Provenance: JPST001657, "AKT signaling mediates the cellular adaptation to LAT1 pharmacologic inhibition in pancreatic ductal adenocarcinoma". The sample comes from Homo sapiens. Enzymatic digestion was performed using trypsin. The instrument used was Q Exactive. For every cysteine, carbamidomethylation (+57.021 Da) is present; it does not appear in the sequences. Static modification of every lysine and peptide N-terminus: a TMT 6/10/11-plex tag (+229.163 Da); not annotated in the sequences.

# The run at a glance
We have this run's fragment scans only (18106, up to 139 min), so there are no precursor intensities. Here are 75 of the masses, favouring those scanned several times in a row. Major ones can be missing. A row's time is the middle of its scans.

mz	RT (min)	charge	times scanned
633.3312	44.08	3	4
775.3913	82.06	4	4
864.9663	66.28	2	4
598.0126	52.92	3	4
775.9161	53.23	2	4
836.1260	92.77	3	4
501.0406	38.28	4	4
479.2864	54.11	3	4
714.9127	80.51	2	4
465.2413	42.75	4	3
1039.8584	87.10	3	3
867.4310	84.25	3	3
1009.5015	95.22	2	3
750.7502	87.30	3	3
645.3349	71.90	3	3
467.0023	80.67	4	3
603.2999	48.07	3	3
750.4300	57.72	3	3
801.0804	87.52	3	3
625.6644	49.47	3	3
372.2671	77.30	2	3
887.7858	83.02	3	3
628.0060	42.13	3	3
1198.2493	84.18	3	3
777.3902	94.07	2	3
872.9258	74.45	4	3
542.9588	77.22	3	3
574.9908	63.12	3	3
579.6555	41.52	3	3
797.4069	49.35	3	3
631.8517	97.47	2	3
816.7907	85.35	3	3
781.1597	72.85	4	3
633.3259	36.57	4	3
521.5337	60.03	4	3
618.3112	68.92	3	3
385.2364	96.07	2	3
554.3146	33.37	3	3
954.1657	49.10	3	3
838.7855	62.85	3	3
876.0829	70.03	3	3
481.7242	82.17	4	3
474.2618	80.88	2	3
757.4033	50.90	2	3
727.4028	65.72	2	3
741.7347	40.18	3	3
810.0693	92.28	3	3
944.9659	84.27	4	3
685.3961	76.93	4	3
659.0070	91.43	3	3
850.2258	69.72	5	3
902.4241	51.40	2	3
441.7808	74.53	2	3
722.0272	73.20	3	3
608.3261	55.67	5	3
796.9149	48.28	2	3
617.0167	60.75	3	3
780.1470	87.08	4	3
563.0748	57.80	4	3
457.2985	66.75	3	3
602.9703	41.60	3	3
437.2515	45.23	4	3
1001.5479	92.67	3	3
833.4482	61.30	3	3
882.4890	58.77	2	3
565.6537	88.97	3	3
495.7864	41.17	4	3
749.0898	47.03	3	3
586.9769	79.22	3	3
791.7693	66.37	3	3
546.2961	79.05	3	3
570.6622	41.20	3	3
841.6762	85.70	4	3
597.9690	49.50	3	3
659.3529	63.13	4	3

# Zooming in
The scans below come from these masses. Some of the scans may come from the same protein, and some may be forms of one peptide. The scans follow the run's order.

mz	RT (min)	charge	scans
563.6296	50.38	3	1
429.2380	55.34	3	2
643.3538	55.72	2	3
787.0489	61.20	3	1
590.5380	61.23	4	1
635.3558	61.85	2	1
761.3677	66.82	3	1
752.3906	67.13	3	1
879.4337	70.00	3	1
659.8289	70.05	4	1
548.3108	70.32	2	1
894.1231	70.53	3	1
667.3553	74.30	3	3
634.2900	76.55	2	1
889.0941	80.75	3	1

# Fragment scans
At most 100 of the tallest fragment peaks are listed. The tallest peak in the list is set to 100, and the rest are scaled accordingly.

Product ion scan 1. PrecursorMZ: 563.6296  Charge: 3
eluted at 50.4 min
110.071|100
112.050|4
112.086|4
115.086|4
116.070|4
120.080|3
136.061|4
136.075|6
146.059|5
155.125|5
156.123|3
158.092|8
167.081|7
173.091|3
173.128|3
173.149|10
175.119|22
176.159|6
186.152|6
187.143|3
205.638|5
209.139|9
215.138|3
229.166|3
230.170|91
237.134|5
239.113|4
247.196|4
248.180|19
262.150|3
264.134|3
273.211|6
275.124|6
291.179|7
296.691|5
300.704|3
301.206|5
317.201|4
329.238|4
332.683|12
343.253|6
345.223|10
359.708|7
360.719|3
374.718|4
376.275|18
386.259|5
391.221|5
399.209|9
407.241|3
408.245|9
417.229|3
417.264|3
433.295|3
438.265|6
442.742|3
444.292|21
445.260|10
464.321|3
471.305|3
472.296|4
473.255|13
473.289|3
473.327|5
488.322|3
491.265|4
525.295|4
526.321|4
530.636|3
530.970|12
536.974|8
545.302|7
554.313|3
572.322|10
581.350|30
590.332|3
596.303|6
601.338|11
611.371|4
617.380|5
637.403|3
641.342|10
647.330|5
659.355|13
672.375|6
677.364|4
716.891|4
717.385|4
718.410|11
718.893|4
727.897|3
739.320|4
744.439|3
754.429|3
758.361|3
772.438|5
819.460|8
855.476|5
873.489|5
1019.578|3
Candidates:
* SSSVS(+79.97)LTHHVGLR, probability 0.60
* SS(+79.97)SVSLTHHVGLR, probability 0.15
* SSS(+79.97)VSLTHHVGLR, probability 0.15
Source protein: cGMP-inhibited 3',5'-cyclic phosphodiesterase 3B (PDE3B, Q13370)
Assignments for the first candidate: imm. H 110.071; imm. R-17 112.086; y1-17 158.092; y1 175.119; intact tag 230.170; y5^2+ 291.179; b1 317.201; y3 345.223; y6^2+ 359.708; HVGL internal 407.241; y4 444.292; b3-18 473.255; b3 491.265; parent-98^3+ 530.970; b4-18 572.322; y5 581.350; b4 590.332; b5-98 659.355; y6 718.410; b5-18 739.320; b6-98 772.438; y7 819.460; b7-98 873.489

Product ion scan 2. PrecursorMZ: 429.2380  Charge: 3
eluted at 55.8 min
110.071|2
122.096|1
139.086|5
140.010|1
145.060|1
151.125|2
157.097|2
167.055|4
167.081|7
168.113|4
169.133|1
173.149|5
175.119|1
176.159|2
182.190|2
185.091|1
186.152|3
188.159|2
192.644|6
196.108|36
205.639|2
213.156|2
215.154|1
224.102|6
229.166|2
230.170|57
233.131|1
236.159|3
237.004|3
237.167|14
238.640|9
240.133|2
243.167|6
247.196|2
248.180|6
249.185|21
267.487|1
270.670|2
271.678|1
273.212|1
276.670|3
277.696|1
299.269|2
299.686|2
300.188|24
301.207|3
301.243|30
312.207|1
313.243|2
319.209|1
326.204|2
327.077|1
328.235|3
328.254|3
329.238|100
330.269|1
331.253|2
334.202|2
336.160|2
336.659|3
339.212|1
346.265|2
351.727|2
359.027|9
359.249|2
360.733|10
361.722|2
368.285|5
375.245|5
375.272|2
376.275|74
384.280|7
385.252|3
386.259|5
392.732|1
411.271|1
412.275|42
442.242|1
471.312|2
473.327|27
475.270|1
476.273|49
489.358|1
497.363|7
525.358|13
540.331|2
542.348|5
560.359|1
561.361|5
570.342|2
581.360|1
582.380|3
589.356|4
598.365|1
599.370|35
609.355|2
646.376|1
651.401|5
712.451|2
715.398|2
Candidates:
* VM(+15.99)IGS(+79.97)PK, probability 0.99
Source protein: Tensin-3 (TNS3, Q68CZ2)
Assignments: intact tag 230.170; y2^2+ 237.167; y3-98^2+ 271.678; y4-98^2+ 300.188; a1 301.243; b1 329.238; y1-17 359.249; y1 376.275; b2-64 412.275; y2 473.327; b2 476.273; b3-64 525.358; y3-98 542.348; a3 561.361; b4-64 582.380; b3 589.356; y4-98 599.370; b4 646.376; y5-98 712.451; b5-98 715.398

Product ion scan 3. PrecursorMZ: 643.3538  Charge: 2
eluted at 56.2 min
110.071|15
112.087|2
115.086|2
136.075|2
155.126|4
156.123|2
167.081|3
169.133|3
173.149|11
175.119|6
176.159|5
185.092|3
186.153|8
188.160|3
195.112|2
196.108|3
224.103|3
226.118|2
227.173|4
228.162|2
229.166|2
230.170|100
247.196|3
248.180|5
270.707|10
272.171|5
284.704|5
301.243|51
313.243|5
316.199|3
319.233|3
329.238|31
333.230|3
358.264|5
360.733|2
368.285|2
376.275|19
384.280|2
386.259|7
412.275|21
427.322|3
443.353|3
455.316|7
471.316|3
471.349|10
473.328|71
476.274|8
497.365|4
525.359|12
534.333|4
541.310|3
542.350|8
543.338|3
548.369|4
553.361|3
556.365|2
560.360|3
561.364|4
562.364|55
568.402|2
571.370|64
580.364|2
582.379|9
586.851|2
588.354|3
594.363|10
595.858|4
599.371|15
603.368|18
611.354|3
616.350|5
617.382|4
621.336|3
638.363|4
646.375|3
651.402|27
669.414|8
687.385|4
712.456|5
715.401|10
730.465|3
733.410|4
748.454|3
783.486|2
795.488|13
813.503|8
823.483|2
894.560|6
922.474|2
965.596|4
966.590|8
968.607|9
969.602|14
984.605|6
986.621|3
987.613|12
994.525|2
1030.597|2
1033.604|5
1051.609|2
The same neutral mass as scan 2, at another charge and at about the same time. Shared peaks include that scan's b1, b2, b4, y1 and y2.
Candidates:
* VM(+15.99)IGS(+79.97)PK, probability 0.99
Source protein: Tensin-3 (TNS3, Q68CZ2)
Assignments: intact tag 230.170; a1 301.243; b1 329.238; y1-18 358.264; y1 376.275; b2-64 412.275; y2-18 455.316; y2 473.328; b2 476.274; b3-64 525.359; y3-98 542.350; a3 561.364; b4-64 582.379; parent-98^2+ 594.363; y4-98 599.371; parent-64^2+ 611.354; b4 646.375; y5-98 712.456; b5-98 715.401

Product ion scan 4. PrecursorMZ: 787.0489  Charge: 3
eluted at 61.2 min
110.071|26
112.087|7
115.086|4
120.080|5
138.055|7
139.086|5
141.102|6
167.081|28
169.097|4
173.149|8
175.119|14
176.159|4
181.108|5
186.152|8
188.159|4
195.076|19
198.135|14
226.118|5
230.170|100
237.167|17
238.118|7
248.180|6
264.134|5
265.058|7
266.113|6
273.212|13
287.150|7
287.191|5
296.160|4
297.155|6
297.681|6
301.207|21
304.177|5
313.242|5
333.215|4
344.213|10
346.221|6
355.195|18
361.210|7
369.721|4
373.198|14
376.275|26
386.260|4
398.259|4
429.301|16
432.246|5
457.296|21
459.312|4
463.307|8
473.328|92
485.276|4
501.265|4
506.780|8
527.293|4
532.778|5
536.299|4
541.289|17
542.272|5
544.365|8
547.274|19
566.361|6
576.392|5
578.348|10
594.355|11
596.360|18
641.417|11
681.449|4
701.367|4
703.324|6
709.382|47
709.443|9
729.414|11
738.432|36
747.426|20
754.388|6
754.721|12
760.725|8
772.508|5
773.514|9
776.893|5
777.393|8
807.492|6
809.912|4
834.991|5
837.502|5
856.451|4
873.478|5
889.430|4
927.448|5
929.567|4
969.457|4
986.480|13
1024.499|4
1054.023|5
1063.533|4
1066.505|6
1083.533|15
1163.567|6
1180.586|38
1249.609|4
Candidates:
* GGLHDFRS(+79.97)PPPGMGLNQNR, probability 0.99
Source protein: Splicing factor, proline- and glutamine-rich (SFPQ, P23246)
Assignments: imm. H 110.071; imm. R-17 112.087; imm. F 120.080; y1 175.119; intact tag 230.170; b1 287.191; b4^2+ 297.681; b2 344.213; b5^2+ 355.195; a3 429.301; b3 457.296; b7^2+ 506.780; b8-98^2+ 541.289; y10^2+ 542.272; a4 566.361; b4 594.355; y6 701.367; b5 709.382; parent-98^3+ 754.388; parent-98^3+ iso1 754.721; y14-98^2+ 776.893; y14-98^2+ iso1 777.393; b6 856.451; y8 889.430; y9-17 969.457; y9 986.480; y10-17 1066.505; y10 1083.533; y11-17 1163.567; y11 1180.586; y12-98 1249.609

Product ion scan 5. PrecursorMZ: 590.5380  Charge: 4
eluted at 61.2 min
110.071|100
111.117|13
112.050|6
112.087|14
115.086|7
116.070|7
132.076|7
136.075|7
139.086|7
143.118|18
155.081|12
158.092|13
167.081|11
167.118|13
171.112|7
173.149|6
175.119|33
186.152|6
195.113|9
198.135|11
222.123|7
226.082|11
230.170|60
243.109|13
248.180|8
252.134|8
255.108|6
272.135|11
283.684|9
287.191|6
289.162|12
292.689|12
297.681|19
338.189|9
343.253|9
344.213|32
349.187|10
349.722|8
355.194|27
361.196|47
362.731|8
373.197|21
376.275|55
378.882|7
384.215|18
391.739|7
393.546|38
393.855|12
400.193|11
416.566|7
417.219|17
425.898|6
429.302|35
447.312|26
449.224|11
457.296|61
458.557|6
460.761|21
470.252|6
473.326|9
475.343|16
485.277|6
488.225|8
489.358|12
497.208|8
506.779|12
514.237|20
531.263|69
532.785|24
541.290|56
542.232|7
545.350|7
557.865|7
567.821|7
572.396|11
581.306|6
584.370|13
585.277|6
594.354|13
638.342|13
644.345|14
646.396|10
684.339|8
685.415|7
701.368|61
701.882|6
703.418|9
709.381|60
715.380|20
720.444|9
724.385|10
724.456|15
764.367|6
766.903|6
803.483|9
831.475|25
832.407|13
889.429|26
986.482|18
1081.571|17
The same neutral mass as scan 4, in a different charge state and at about the same time. Recurring here: scan 4's b4^2+, b5, b5^2+, b7^2+, y1, y6, y8 and y9.
Candidates:
* GGLHDFRS(+79.97)PPPGMGLNQNR, probability 0.99
Source protein: Splicing factor, proline- and glutamine-rich (SFPQ, P23246)
Assignments: imm. H 110.071; imm. R-17 112.087; GL-28 internal 143.118; PG internal 155.081; y1-17 158.092; PP-28 internal 167.118; GL internal 171.112; y1 175.119; PP internal 195.113; intact tag 230.170; NQ internal 243.109; PPG internal 252.134; y2-17 272.135; b1 287.191; y2 289.162; b4^2+ 297.681; b7^3+ 338.189; b2 344.213; PPPG internal 349.187; b5^2+ 355.194; b8^3+ 393.855; y3-17 400.193; y3 417.219; a3 429.302; b3 457.296; b10^3+ 458.557; b7^2+ 506.779; y4-17 514.237; y4 531.263; b8-98^2+ 541.290; b4 594.354; b10-98^2+ 638.342; y5 644.345; y6-17 684.339; y6 701.368; b5 709.381; b12-98^2+ 715.380; b12^2+ 764.367; y7 832.407; y8 889.429; y9 986.482; b8-98 1081.571

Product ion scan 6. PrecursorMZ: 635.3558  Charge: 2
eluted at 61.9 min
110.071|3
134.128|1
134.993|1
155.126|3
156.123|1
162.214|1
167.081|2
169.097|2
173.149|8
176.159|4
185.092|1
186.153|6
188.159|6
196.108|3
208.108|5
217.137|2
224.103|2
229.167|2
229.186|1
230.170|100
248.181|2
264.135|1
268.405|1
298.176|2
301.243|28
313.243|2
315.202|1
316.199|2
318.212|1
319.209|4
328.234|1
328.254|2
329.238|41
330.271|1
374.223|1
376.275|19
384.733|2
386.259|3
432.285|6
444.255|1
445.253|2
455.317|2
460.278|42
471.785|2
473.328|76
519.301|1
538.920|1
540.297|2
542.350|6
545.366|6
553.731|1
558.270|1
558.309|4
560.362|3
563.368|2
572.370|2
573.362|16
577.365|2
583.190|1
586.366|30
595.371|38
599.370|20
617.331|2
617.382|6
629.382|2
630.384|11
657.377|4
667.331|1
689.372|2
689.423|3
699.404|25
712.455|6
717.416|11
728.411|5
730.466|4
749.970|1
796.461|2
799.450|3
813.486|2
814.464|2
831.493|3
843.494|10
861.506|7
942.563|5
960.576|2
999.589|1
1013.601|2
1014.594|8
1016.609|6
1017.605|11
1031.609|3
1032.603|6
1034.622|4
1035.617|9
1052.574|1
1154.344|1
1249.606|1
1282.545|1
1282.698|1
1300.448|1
Against scan 2, this peptide measures about 16.00 Da lighter. Recurring here: that scan's b1, y1 and y2. Moved by the same mass: that scan's b2 to 460.278, b3 to 573.362, b4 to 630.384.
Candidates:
* VMIGS(+79.97)PK, probability 0.99
Source protein: Tensin-3 (TNS3, Q68CZ2)
Assignments: intact tag 230.170; a1 301.243; b1 329.238; y1 376.275; a2 432.285; y2-18 455.317; b2 460.278; y2 473.328; y3-98 542.350; a3 545.366; b3 573.362; parent-98^2+ 586.366; y4-98 599.370; b4 630.384; b5-98 699.404; y5-98 712.455; b6-98 796.461; y6-98 843.494

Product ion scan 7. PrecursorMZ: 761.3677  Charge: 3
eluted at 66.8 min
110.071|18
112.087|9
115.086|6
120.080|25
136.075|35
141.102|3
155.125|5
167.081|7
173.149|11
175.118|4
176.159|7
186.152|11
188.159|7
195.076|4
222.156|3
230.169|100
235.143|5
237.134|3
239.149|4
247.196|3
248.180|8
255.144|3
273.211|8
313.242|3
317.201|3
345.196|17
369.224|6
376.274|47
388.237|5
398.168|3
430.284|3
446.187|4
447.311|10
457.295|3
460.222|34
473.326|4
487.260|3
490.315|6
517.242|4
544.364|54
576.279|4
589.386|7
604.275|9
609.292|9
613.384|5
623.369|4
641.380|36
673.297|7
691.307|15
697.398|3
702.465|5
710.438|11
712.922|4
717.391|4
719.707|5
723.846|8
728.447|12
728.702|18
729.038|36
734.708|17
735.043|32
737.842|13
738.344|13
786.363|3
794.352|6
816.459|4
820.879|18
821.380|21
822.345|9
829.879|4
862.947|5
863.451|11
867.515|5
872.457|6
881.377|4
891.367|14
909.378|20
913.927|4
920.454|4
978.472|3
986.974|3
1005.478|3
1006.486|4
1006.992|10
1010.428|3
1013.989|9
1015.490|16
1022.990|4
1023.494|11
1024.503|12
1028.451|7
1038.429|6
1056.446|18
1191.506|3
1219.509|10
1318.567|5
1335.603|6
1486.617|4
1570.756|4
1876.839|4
Candidates:
* DDGSSMSFYVRPS(+79.97)PAK, probability 0.99
Source protein: Telomeric repeat-binding factor 2-interacting protein 1 (TERF2IP, Q9NYB0)
Assignments: imm. R-17 112.087; imm. F 120.080; imm. Y 136.075; intact tag 230.169; a1 317.201; b1 345.196; y1 376.274; SFY internal 398.168; y2-17 430.284; y2 447.311; b2 460.222; b3 517.242; y3 544.364; a4 576.279; b4 604.275; y4-98 613.384; b5-18 673.297; b5 691.307; y5-98 710.438; parent-98^3+ 728.702; parent-98^3+ iso1 729.038; b11^2+ 737.842; b11^2+ iso1 738.344; b12^2+ 786.363; a6 794.352; b13-98^2+ 820.879; b13-98^2+ iso1 821.380; b6 822.345; y14-98^2+ 862.947; y14-98^2+ iso1 863.451; a7 881.377; b7-18 891.367; b7 909.378; y15-98^2+ 920.454; a8 1028.451; b8-18 1038.429; b8 1056.446; a9 1191.506; b9 1219.509; b10 1318.567

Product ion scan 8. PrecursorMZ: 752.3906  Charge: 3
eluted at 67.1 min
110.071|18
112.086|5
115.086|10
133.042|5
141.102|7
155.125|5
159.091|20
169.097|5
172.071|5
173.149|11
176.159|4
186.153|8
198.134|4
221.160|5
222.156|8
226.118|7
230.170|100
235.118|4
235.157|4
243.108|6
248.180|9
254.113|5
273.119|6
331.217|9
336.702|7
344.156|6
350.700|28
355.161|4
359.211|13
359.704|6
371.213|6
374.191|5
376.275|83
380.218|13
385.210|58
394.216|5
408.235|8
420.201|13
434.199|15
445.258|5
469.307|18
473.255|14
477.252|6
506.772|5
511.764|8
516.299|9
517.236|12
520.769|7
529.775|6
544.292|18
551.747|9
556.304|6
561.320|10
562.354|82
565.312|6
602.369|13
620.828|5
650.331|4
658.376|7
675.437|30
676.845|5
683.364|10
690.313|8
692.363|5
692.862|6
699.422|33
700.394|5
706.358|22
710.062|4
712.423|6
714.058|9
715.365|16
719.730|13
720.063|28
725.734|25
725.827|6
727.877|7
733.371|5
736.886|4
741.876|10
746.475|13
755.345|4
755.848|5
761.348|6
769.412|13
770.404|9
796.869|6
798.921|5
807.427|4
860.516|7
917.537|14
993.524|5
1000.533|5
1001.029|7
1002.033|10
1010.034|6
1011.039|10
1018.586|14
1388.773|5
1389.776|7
Candidates:
* ENARS(+79.97)PSSVTGNALWK, probability 0.98
Source protein: Telomeric repeat-binding factor 2-interacting protein 1 (TERF2IP, Q9NYB0)
Assignments: imm. R-17 112.086; imm. W 159.091; GN internal 172.071; intact tag 230.170; GNA internal 243.108; TGN internal 273.119; a1 331.217; TGNA internal 344.156; b4^2+ 350.700; b1 359.211; y1 376.275; b5-98^2+ 385.210; b5^2+ 434.199; a2 445.258; b2 473.255; b7-98^2+ 477.252; a3 516.299; b7-18^2+ 517.236; b8-98^2+ 520.769; b3 544.292; y2 562.354; b10-98^2+ 620.828; y3 675.437; b4-17 683.364; b4 700.394; b12-98^2+ 706.358; parent-98^3+ 719.730; parent-98^3+ iso1 720.063; b13-98^2+ 741.876; y4 746.475; b12^2+ 755.345; b12^2+ iso1 755.848; b5-98 769.412; y5 860.516; y6 917.537; y7 1018.586; y11 1388.773; y11 iso1 1389.776

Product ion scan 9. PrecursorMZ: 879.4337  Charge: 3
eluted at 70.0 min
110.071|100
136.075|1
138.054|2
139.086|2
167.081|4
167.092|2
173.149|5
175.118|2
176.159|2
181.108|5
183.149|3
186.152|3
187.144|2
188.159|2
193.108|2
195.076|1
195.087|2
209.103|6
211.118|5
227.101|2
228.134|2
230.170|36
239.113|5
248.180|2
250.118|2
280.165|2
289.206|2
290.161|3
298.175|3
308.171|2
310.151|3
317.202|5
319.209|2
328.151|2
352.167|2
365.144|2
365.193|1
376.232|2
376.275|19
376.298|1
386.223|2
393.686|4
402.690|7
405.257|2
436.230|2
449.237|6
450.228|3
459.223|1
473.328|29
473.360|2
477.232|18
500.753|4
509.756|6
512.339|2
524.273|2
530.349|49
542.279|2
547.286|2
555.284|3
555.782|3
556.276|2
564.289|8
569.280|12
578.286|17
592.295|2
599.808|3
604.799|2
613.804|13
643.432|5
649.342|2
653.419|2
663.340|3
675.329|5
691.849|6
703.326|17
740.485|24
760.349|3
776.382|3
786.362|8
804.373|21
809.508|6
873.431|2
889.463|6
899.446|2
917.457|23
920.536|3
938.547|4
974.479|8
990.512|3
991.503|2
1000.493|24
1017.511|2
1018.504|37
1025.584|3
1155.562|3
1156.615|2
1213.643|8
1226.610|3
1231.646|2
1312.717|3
Candidates:
* SCPETLTHAVGMSES(+79.97)PIGPK, probability 0.98
Source protein: Tensin-3 (TNS3, Q68CZ2)
Assignments: imm. H 110.071; HA-28 internal 181.108; HA internal 209.103; TH-28 internal 211.118; PE internal 227.101; AVG internal 228.134; intact tag 230.170; TH internal 239.113; a1 289.206; HAV internal 308.171; THA internal 310.151; b1 317.202; PET internal 328.151; HAVG internal 365.193; y1 376.275; y6-98^2+ 405.257; a2 449.237; b2-18 459.223; y2 473.328; b2 477.232; y7-18^2+ 509.756; y3-18 512.339; y3 530.349; PETLT internal 542.279; b3-18 556.276; b8-18^2+ 569.280; b8^2+ 578.286; b9-18^2+ 604.799; b9^2+ 613.804; y4 643.432; b10^2+ 663.340; a4 675.329; b11^2+ 691.849; b4 703.326; y5 740.485; a5 776.382; b5-18 786.362; b5 804.373; y6-98 809.508; parent-18^3+ 873.431; a6 889.463; b6-18 899.446; b6 917.457; y7-98 938.547; a7 990.512; b7-18 1000.493; b7 1018.504; y8-98 1025.584; b8 1155.562; y9-98 1156.615; y10-98 1213.643; b9 1226.610; y11-98 1312.717

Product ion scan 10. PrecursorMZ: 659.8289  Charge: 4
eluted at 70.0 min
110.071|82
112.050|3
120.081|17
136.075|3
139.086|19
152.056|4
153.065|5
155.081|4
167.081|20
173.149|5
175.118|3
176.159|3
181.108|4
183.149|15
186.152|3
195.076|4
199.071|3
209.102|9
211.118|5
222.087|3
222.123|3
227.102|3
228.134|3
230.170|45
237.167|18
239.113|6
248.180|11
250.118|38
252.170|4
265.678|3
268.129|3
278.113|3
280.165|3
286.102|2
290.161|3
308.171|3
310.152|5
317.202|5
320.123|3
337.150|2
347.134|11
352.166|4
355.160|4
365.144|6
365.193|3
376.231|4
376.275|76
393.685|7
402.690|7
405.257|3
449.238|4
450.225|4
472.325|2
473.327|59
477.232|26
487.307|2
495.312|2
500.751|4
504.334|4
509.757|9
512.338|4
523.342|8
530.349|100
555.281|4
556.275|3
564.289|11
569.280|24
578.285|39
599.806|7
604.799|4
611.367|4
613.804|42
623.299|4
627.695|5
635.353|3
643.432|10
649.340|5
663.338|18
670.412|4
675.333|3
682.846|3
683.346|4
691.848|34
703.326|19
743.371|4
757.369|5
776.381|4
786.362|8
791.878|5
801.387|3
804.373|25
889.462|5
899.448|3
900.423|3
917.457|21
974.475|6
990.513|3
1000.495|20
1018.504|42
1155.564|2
The same neutral mass as scan 9, in a different charge state and at about the same time. Recurring here: that scan's b8^2+, b9^2+, b10^2+, b11^2+, y1, y2, y3 and y4.
Candidates:
* SCPETLTHAVGMSES(+79.97)PIGPK, probability 0.85
* SCPETLTHAVGMS(+79.97)ESPIGPK, probability 0.10
Source protein: Tensin-3 (TNS3, Q68CZ2)
Assignments for the first candidate: imm. H 110.071; GP internal 155.081; HA-28 internal 181.108; HA internal 209.102; TH-28 internal 211.118; PE internal 227.102; AVG internal 228.134; intact tag 230.170; y2^2+ 237.167; TH internal 239.113; y3^2+ 265.678; HAV internal 308.171; THA internal 310.152; b1 317.202; HAVG internal 365.193; y1 376.275; y6-98^2+ 405.257; a2 449.238; y2 473.327; b2 477.232; y7-18^2+ 509.757; y3-18 512.338; y3 530.349; b3-18 556.275; b8-18^2+ 569.280; b8^2+ 578.285; b9-18^2+ 604.799; b9^2+ 613.804; y4 643.432; b10^2+ 663.338; a4 675.333; b11-18^2+ 682.846; b11-18^2+ iso1 683.346; b11^2+ 691.848; b4 703.326; b12^2+ 757.369; a5 776.381; b5-18 786.362; b13-18^2+ 791.878; y13-17^2+ 801.387; b5 804.373; a6 889.462; b6-18 899.448; b6 917.457; a7 990.513; b7-18 1000.495; b7 1018.504; b8 1155.564

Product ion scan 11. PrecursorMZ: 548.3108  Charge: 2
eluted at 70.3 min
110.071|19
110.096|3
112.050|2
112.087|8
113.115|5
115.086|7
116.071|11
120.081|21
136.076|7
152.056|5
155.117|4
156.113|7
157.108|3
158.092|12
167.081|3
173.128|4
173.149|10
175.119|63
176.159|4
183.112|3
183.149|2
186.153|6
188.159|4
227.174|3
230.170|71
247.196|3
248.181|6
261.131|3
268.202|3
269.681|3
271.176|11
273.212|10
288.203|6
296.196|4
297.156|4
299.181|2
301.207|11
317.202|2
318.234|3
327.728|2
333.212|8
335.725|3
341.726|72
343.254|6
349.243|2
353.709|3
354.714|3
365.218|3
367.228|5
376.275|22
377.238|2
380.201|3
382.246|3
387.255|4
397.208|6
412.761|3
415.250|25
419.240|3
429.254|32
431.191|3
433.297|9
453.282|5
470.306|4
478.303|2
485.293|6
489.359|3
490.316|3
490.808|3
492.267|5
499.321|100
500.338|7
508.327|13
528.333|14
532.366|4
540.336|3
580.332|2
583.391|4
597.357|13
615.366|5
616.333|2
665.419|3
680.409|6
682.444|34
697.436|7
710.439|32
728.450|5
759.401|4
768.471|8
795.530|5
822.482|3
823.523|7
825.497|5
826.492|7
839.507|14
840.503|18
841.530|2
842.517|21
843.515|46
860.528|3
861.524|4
Candidates:
* ANLS(+79.97)LLR, probability 0.90
Source protein: Splicing factor, proline- and glutamine-rich (SFPQ, P23246)
Assignments: imm. R-17 112.087; y1-18 157.108; y1-17 158.092; y1 175.119; intact tag 230.170; y2-17 271.176; a1 273.212; y2 288.203; b1 301.207; a2 387.255; b2 415.250; y4-98 470.306; parent-98^2+ 499.321; a3 500.338; b3 528.333; y5-98 583.391; b4-98 597.357; y6-98 697.436; b5-98 710.439; b6-98 823.523

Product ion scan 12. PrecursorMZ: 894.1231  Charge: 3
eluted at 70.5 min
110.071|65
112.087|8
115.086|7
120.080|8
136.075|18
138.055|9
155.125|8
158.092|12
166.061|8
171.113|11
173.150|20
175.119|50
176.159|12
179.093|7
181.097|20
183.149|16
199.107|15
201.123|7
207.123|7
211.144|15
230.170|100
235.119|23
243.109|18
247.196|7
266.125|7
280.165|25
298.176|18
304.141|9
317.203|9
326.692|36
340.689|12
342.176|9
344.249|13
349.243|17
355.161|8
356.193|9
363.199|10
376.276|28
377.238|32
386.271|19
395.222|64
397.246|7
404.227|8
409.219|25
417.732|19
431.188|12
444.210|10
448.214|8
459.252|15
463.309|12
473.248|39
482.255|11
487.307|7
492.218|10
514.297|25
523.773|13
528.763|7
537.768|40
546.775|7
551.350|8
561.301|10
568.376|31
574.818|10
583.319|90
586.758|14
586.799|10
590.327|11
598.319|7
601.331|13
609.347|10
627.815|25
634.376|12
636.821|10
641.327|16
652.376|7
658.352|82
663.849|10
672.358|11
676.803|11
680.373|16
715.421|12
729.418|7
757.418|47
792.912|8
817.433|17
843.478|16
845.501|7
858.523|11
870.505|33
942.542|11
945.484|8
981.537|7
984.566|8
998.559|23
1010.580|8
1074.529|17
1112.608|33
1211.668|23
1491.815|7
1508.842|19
Candidates:
* FHS(+79.97)PHQEPTVVNQIVPLSGER, probability 0.99
Source protein: Poly(A) RNA polymerase GLD2 (TENT2, Q6PIY7)
Assignments: imm. H 110.071; imm. R-17 112.087; imm. F 120.080; y1-17 158.092; PT-28 internal 171.113; y1 175.119; y3^2+ 181.097; PL-28 internal 183.149; PT internal 199.107; TV internal 201.123; PH-28 internal 207.123; PL internal 211.144; intact tag 230.170; PH internal 235.119; NQ internal 243.109; HQ internal 266.125; PTV-18 internal 280.165; PTV internal 298.176; b4-98^2+ 340.689; VNQ internal 342.176; a1 349.243; QEP internal 355.161; NQI internal 356.193; b1 377.238; PTVV internal 397.246; b5-98^2+ 409.219; y4-17 431.188; y4 448.214; b6-98^2+ 473.248; PHQE internal 492.218; b2 514.297; b7-98^2+ 537.768; y5 561.301; b3-98 583.319; b7^2+ 586.758; b9-98^2+ 636.821; y6-17 641.327; y6 658.352; b9-18^2+ 676.803; b4-98 680.373; y7 757.418; b12-98^2+ 792.912; b5-98 817.433; y8 870.505; b6-98 945.484; y9-17 981.537; y9 998.559; b7-98 1074.529; y10 1112.608; y11 1211.668; y14-17 1491.815; y14 1508.842

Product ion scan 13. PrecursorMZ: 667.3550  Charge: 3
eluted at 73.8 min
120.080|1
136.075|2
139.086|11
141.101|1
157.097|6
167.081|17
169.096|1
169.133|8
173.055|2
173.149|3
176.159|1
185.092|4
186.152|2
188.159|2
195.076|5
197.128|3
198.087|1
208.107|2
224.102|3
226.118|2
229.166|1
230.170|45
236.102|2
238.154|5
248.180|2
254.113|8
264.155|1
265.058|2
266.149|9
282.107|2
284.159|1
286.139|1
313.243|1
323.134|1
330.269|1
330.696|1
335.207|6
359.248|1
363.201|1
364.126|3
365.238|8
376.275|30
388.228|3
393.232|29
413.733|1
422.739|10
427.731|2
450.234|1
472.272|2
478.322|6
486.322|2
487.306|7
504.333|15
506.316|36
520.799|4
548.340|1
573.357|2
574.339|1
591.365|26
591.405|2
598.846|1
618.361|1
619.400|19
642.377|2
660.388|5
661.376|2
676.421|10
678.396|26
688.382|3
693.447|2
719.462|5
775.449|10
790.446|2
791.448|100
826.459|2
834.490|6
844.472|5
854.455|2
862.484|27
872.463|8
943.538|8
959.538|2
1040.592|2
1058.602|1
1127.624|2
Candidates:
* YLLGDAPVS(+79.97)PSSQK, probability 0.99
Source protein: Telomeric repeat-binding factor 2-interacting protein 1 (TERF2IP, Q9NYB0)
Assignments: imm. Y 136.075; AP-28 internal 141.101; PS-28 internal 157.097; PS-18 internal 167.081; AP internal 169.096; PV-28 internal 169.133; GD internal 173.055; PS internal 185.092; PV internal 197.128; intact tag 230.170; S(+79.97)P internal 265.058; LGD internal 286.139; y4-18^2+ 330.696; y1-17 359.248; PVS(+79.97) internal 364.126; a1 365.238; y1 376.275; y5^2+ 388.228; b1 393.232; y6-98^2+ 422.739; y7-98^2+ 472.272; a2 478.322; y2-18 486.322; y2-17 487.306; y2 504.333; b2 506.316; y8-98^2+ 520.799; y3-18 573.357; y3-17 574.339; y3 591.365; a3 591.405; b3 619.400; y4-18 660.388; y4-17 661.376; b4 676.421; y4 678.396; y5 775.449; b5 791.448; a6 834.490; b6-18 844.472; b6 862.484; y7-98 943.538; b7 959.538; b8-18 1040.592; b8 1058.602; b9-98 1127.624

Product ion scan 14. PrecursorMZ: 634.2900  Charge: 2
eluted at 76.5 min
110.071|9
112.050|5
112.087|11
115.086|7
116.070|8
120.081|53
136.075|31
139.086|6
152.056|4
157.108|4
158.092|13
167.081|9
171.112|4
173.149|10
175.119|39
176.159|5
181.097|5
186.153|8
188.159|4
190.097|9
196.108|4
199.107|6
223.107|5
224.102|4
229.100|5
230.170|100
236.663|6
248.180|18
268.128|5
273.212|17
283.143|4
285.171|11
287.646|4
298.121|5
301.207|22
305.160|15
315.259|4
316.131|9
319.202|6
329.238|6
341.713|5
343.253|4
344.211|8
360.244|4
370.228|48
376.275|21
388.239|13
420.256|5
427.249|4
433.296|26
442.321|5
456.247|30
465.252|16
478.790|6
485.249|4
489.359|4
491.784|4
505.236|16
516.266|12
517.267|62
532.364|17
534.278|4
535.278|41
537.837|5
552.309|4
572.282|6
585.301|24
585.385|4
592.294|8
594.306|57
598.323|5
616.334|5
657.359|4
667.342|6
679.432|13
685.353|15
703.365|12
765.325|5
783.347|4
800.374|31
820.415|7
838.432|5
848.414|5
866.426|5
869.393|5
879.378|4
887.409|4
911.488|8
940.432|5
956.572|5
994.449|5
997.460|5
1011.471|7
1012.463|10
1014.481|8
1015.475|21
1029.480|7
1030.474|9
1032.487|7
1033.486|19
Candidates:
* AS(+79.97)PMSYFR, probability 0.99
Source protein: Tigger transposable element-derived protein 1 (TIGD1, Q96MW7)
Assignments: imm. R-17 112.087; imm. F 120.081; imm. Y 136.075; y1-18 157.108; y1-17 158.092; y1 175.119; intact tag 230.170; a1 273.212; PMS-18 internal 298.121; b1 301.207; y2-17 305.160; PMS internal 316.131; b2-98 370.228; y3 485.249; y4 572.282; parent-98^2+ 585.301; b4-98 598.323; b5-98 685.353; b5-18 765.325; y6-17 783.347; y6 800.374; b6-98 848.414; y7-98 869.393

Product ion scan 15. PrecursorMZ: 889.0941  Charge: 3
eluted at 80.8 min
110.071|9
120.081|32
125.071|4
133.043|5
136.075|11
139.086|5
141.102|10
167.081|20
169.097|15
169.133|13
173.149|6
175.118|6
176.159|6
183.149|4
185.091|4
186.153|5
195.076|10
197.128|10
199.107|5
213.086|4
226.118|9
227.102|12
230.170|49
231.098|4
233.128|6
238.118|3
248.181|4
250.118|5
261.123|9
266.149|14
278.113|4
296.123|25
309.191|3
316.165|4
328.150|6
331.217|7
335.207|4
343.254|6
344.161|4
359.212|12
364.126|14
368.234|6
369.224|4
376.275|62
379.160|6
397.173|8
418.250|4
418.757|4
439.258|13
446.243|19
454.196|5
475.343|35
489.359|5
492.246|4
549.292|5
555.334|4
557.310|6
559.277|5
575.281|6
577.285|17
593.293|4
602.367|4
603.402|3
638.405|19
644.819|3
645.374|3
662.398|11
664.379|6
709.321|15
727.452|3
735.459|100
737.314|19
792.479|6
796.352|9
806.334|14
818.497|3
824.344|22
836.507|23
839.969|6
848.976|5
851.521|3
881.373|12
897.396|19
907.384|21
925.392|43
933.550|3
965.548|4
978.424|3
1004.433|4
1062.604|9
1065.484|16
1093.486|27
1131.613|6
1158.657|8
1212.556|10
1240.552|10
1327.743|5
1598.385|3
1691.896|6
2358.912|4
Candidates:
* ESMCSTPAFPVS(+79.97)PETPYVK, probability 0.99
Source protein: Tensin-3 (TNS3, Q68CZ2)
Assignments: imm. F 120.081; imm. C(cam) 133.043; imm. Y 136.075; PA-28 internal 141.102; PA internal 169.097; PV-28 internal 169.133; PV internal 197.128; TP internal 199.107; ET-18 internal 213.086; PE internal 227.102; intact tag 230.170; ET internal 231.098; PY-28 internal 233.128; PY internal 261.123; PAF internal 316.165; PET internal 328.150; a1 331.217; b1 359.212; PVS(+79.97) internal 364.126; y4^2+ 368.234; y1 376.275; a2 418.250; y5^2+ 418.757; b2 446.243; y2 475.343; a3 549.292; b3-18 559.277; b3 577.285; y3 638.405; y10-98^2+ 664.379; a4 709.321; y4 735.459; b4 737.314; a5 796.352; b5-18 806.334; y5-18 818.497; b5 824.344; y5 836.507; a6 897.396; b6-18 907.384; b6 925.392; y6 965.548; b7-18 1004.433; y7 1062.604; a8 1065.484; b8 1093.486; y8-98 1131.613; a9 1212.556; b9 1240.552; y10-98 1327.743

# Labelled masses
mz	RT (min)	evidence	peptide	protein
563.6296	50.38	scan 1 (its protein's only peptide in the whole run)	SSSVS(+79.97)LTHHVGLR (site uncertain)	PDE3B (rests on one peptide)
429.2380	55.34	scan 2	VM(+15.99)IGS(+79.97)PK	TNS3
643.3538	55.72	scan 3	VM(+15.99)IGS(+79.97)PK	TNS3
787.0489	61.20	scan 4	GGLHDFRS(+79.97)PPPGMGLNQNR	SFPQ
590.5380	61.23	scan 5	GGLHDFRS(+79.97)PPPGMGLNQNR	SFPQ
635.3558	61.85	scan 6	VMIGS(+79.97)PK	TNS3
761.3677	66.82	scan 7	DDGSSMSFYVRPS(+79.97)PAK	TERF2IP
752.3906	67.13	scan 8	ENARS(+79.97)PSSVTGNALWK	TERF2IP
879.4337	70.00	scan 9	SCPETLTHAVGMSES(+79.97)PIGPK	TNS3
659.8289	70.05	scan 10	SCPETLTHAVGMSES(+79.97)PIGPK (site uncertain)	TNS3
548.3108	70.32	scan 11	ANLS(+79.97)LLR	SFPQ
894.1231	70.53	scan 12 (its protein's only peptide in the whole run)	FHS(+79.97)PHQEPTVVNQIVPLSGER	TENT2 (rests on one peptide)
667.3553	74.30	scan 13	YLLGDAPVS(+79.97)PSSQK	TERF2IP
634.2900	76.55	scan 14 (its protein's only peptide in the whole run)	AS(+79.97)PMSYFR	TIGD1 (rests on one peptide)
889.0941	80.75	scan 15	ESMCSTPAFPVS(+79.97)PETPYVK	TNS3

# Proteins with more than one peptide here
- Scans 2, 3, 6, 9, 10 and 15: 3 peptides of Tensin-3 (TNS3, Q68CZ2). These scans cover residues 839-857, 887-906 and 1437-1443 of its 1445 residues.
- Scans 4, 5 and 11: 2 peptides of Splicing factor, proline- and glutamine-rich (SFPQ, P23246). These scans cover residues 26-44 and 280-286 of its 707 residues.
- Scans 7, 8 and 13: 3 peptides of Telomeric repeat-binding factor 2-interacting protein 1 (TERF2IP, Q9NYB0). These scans cover residues 24-39, 150-165 and 195-208 of its 399 residues.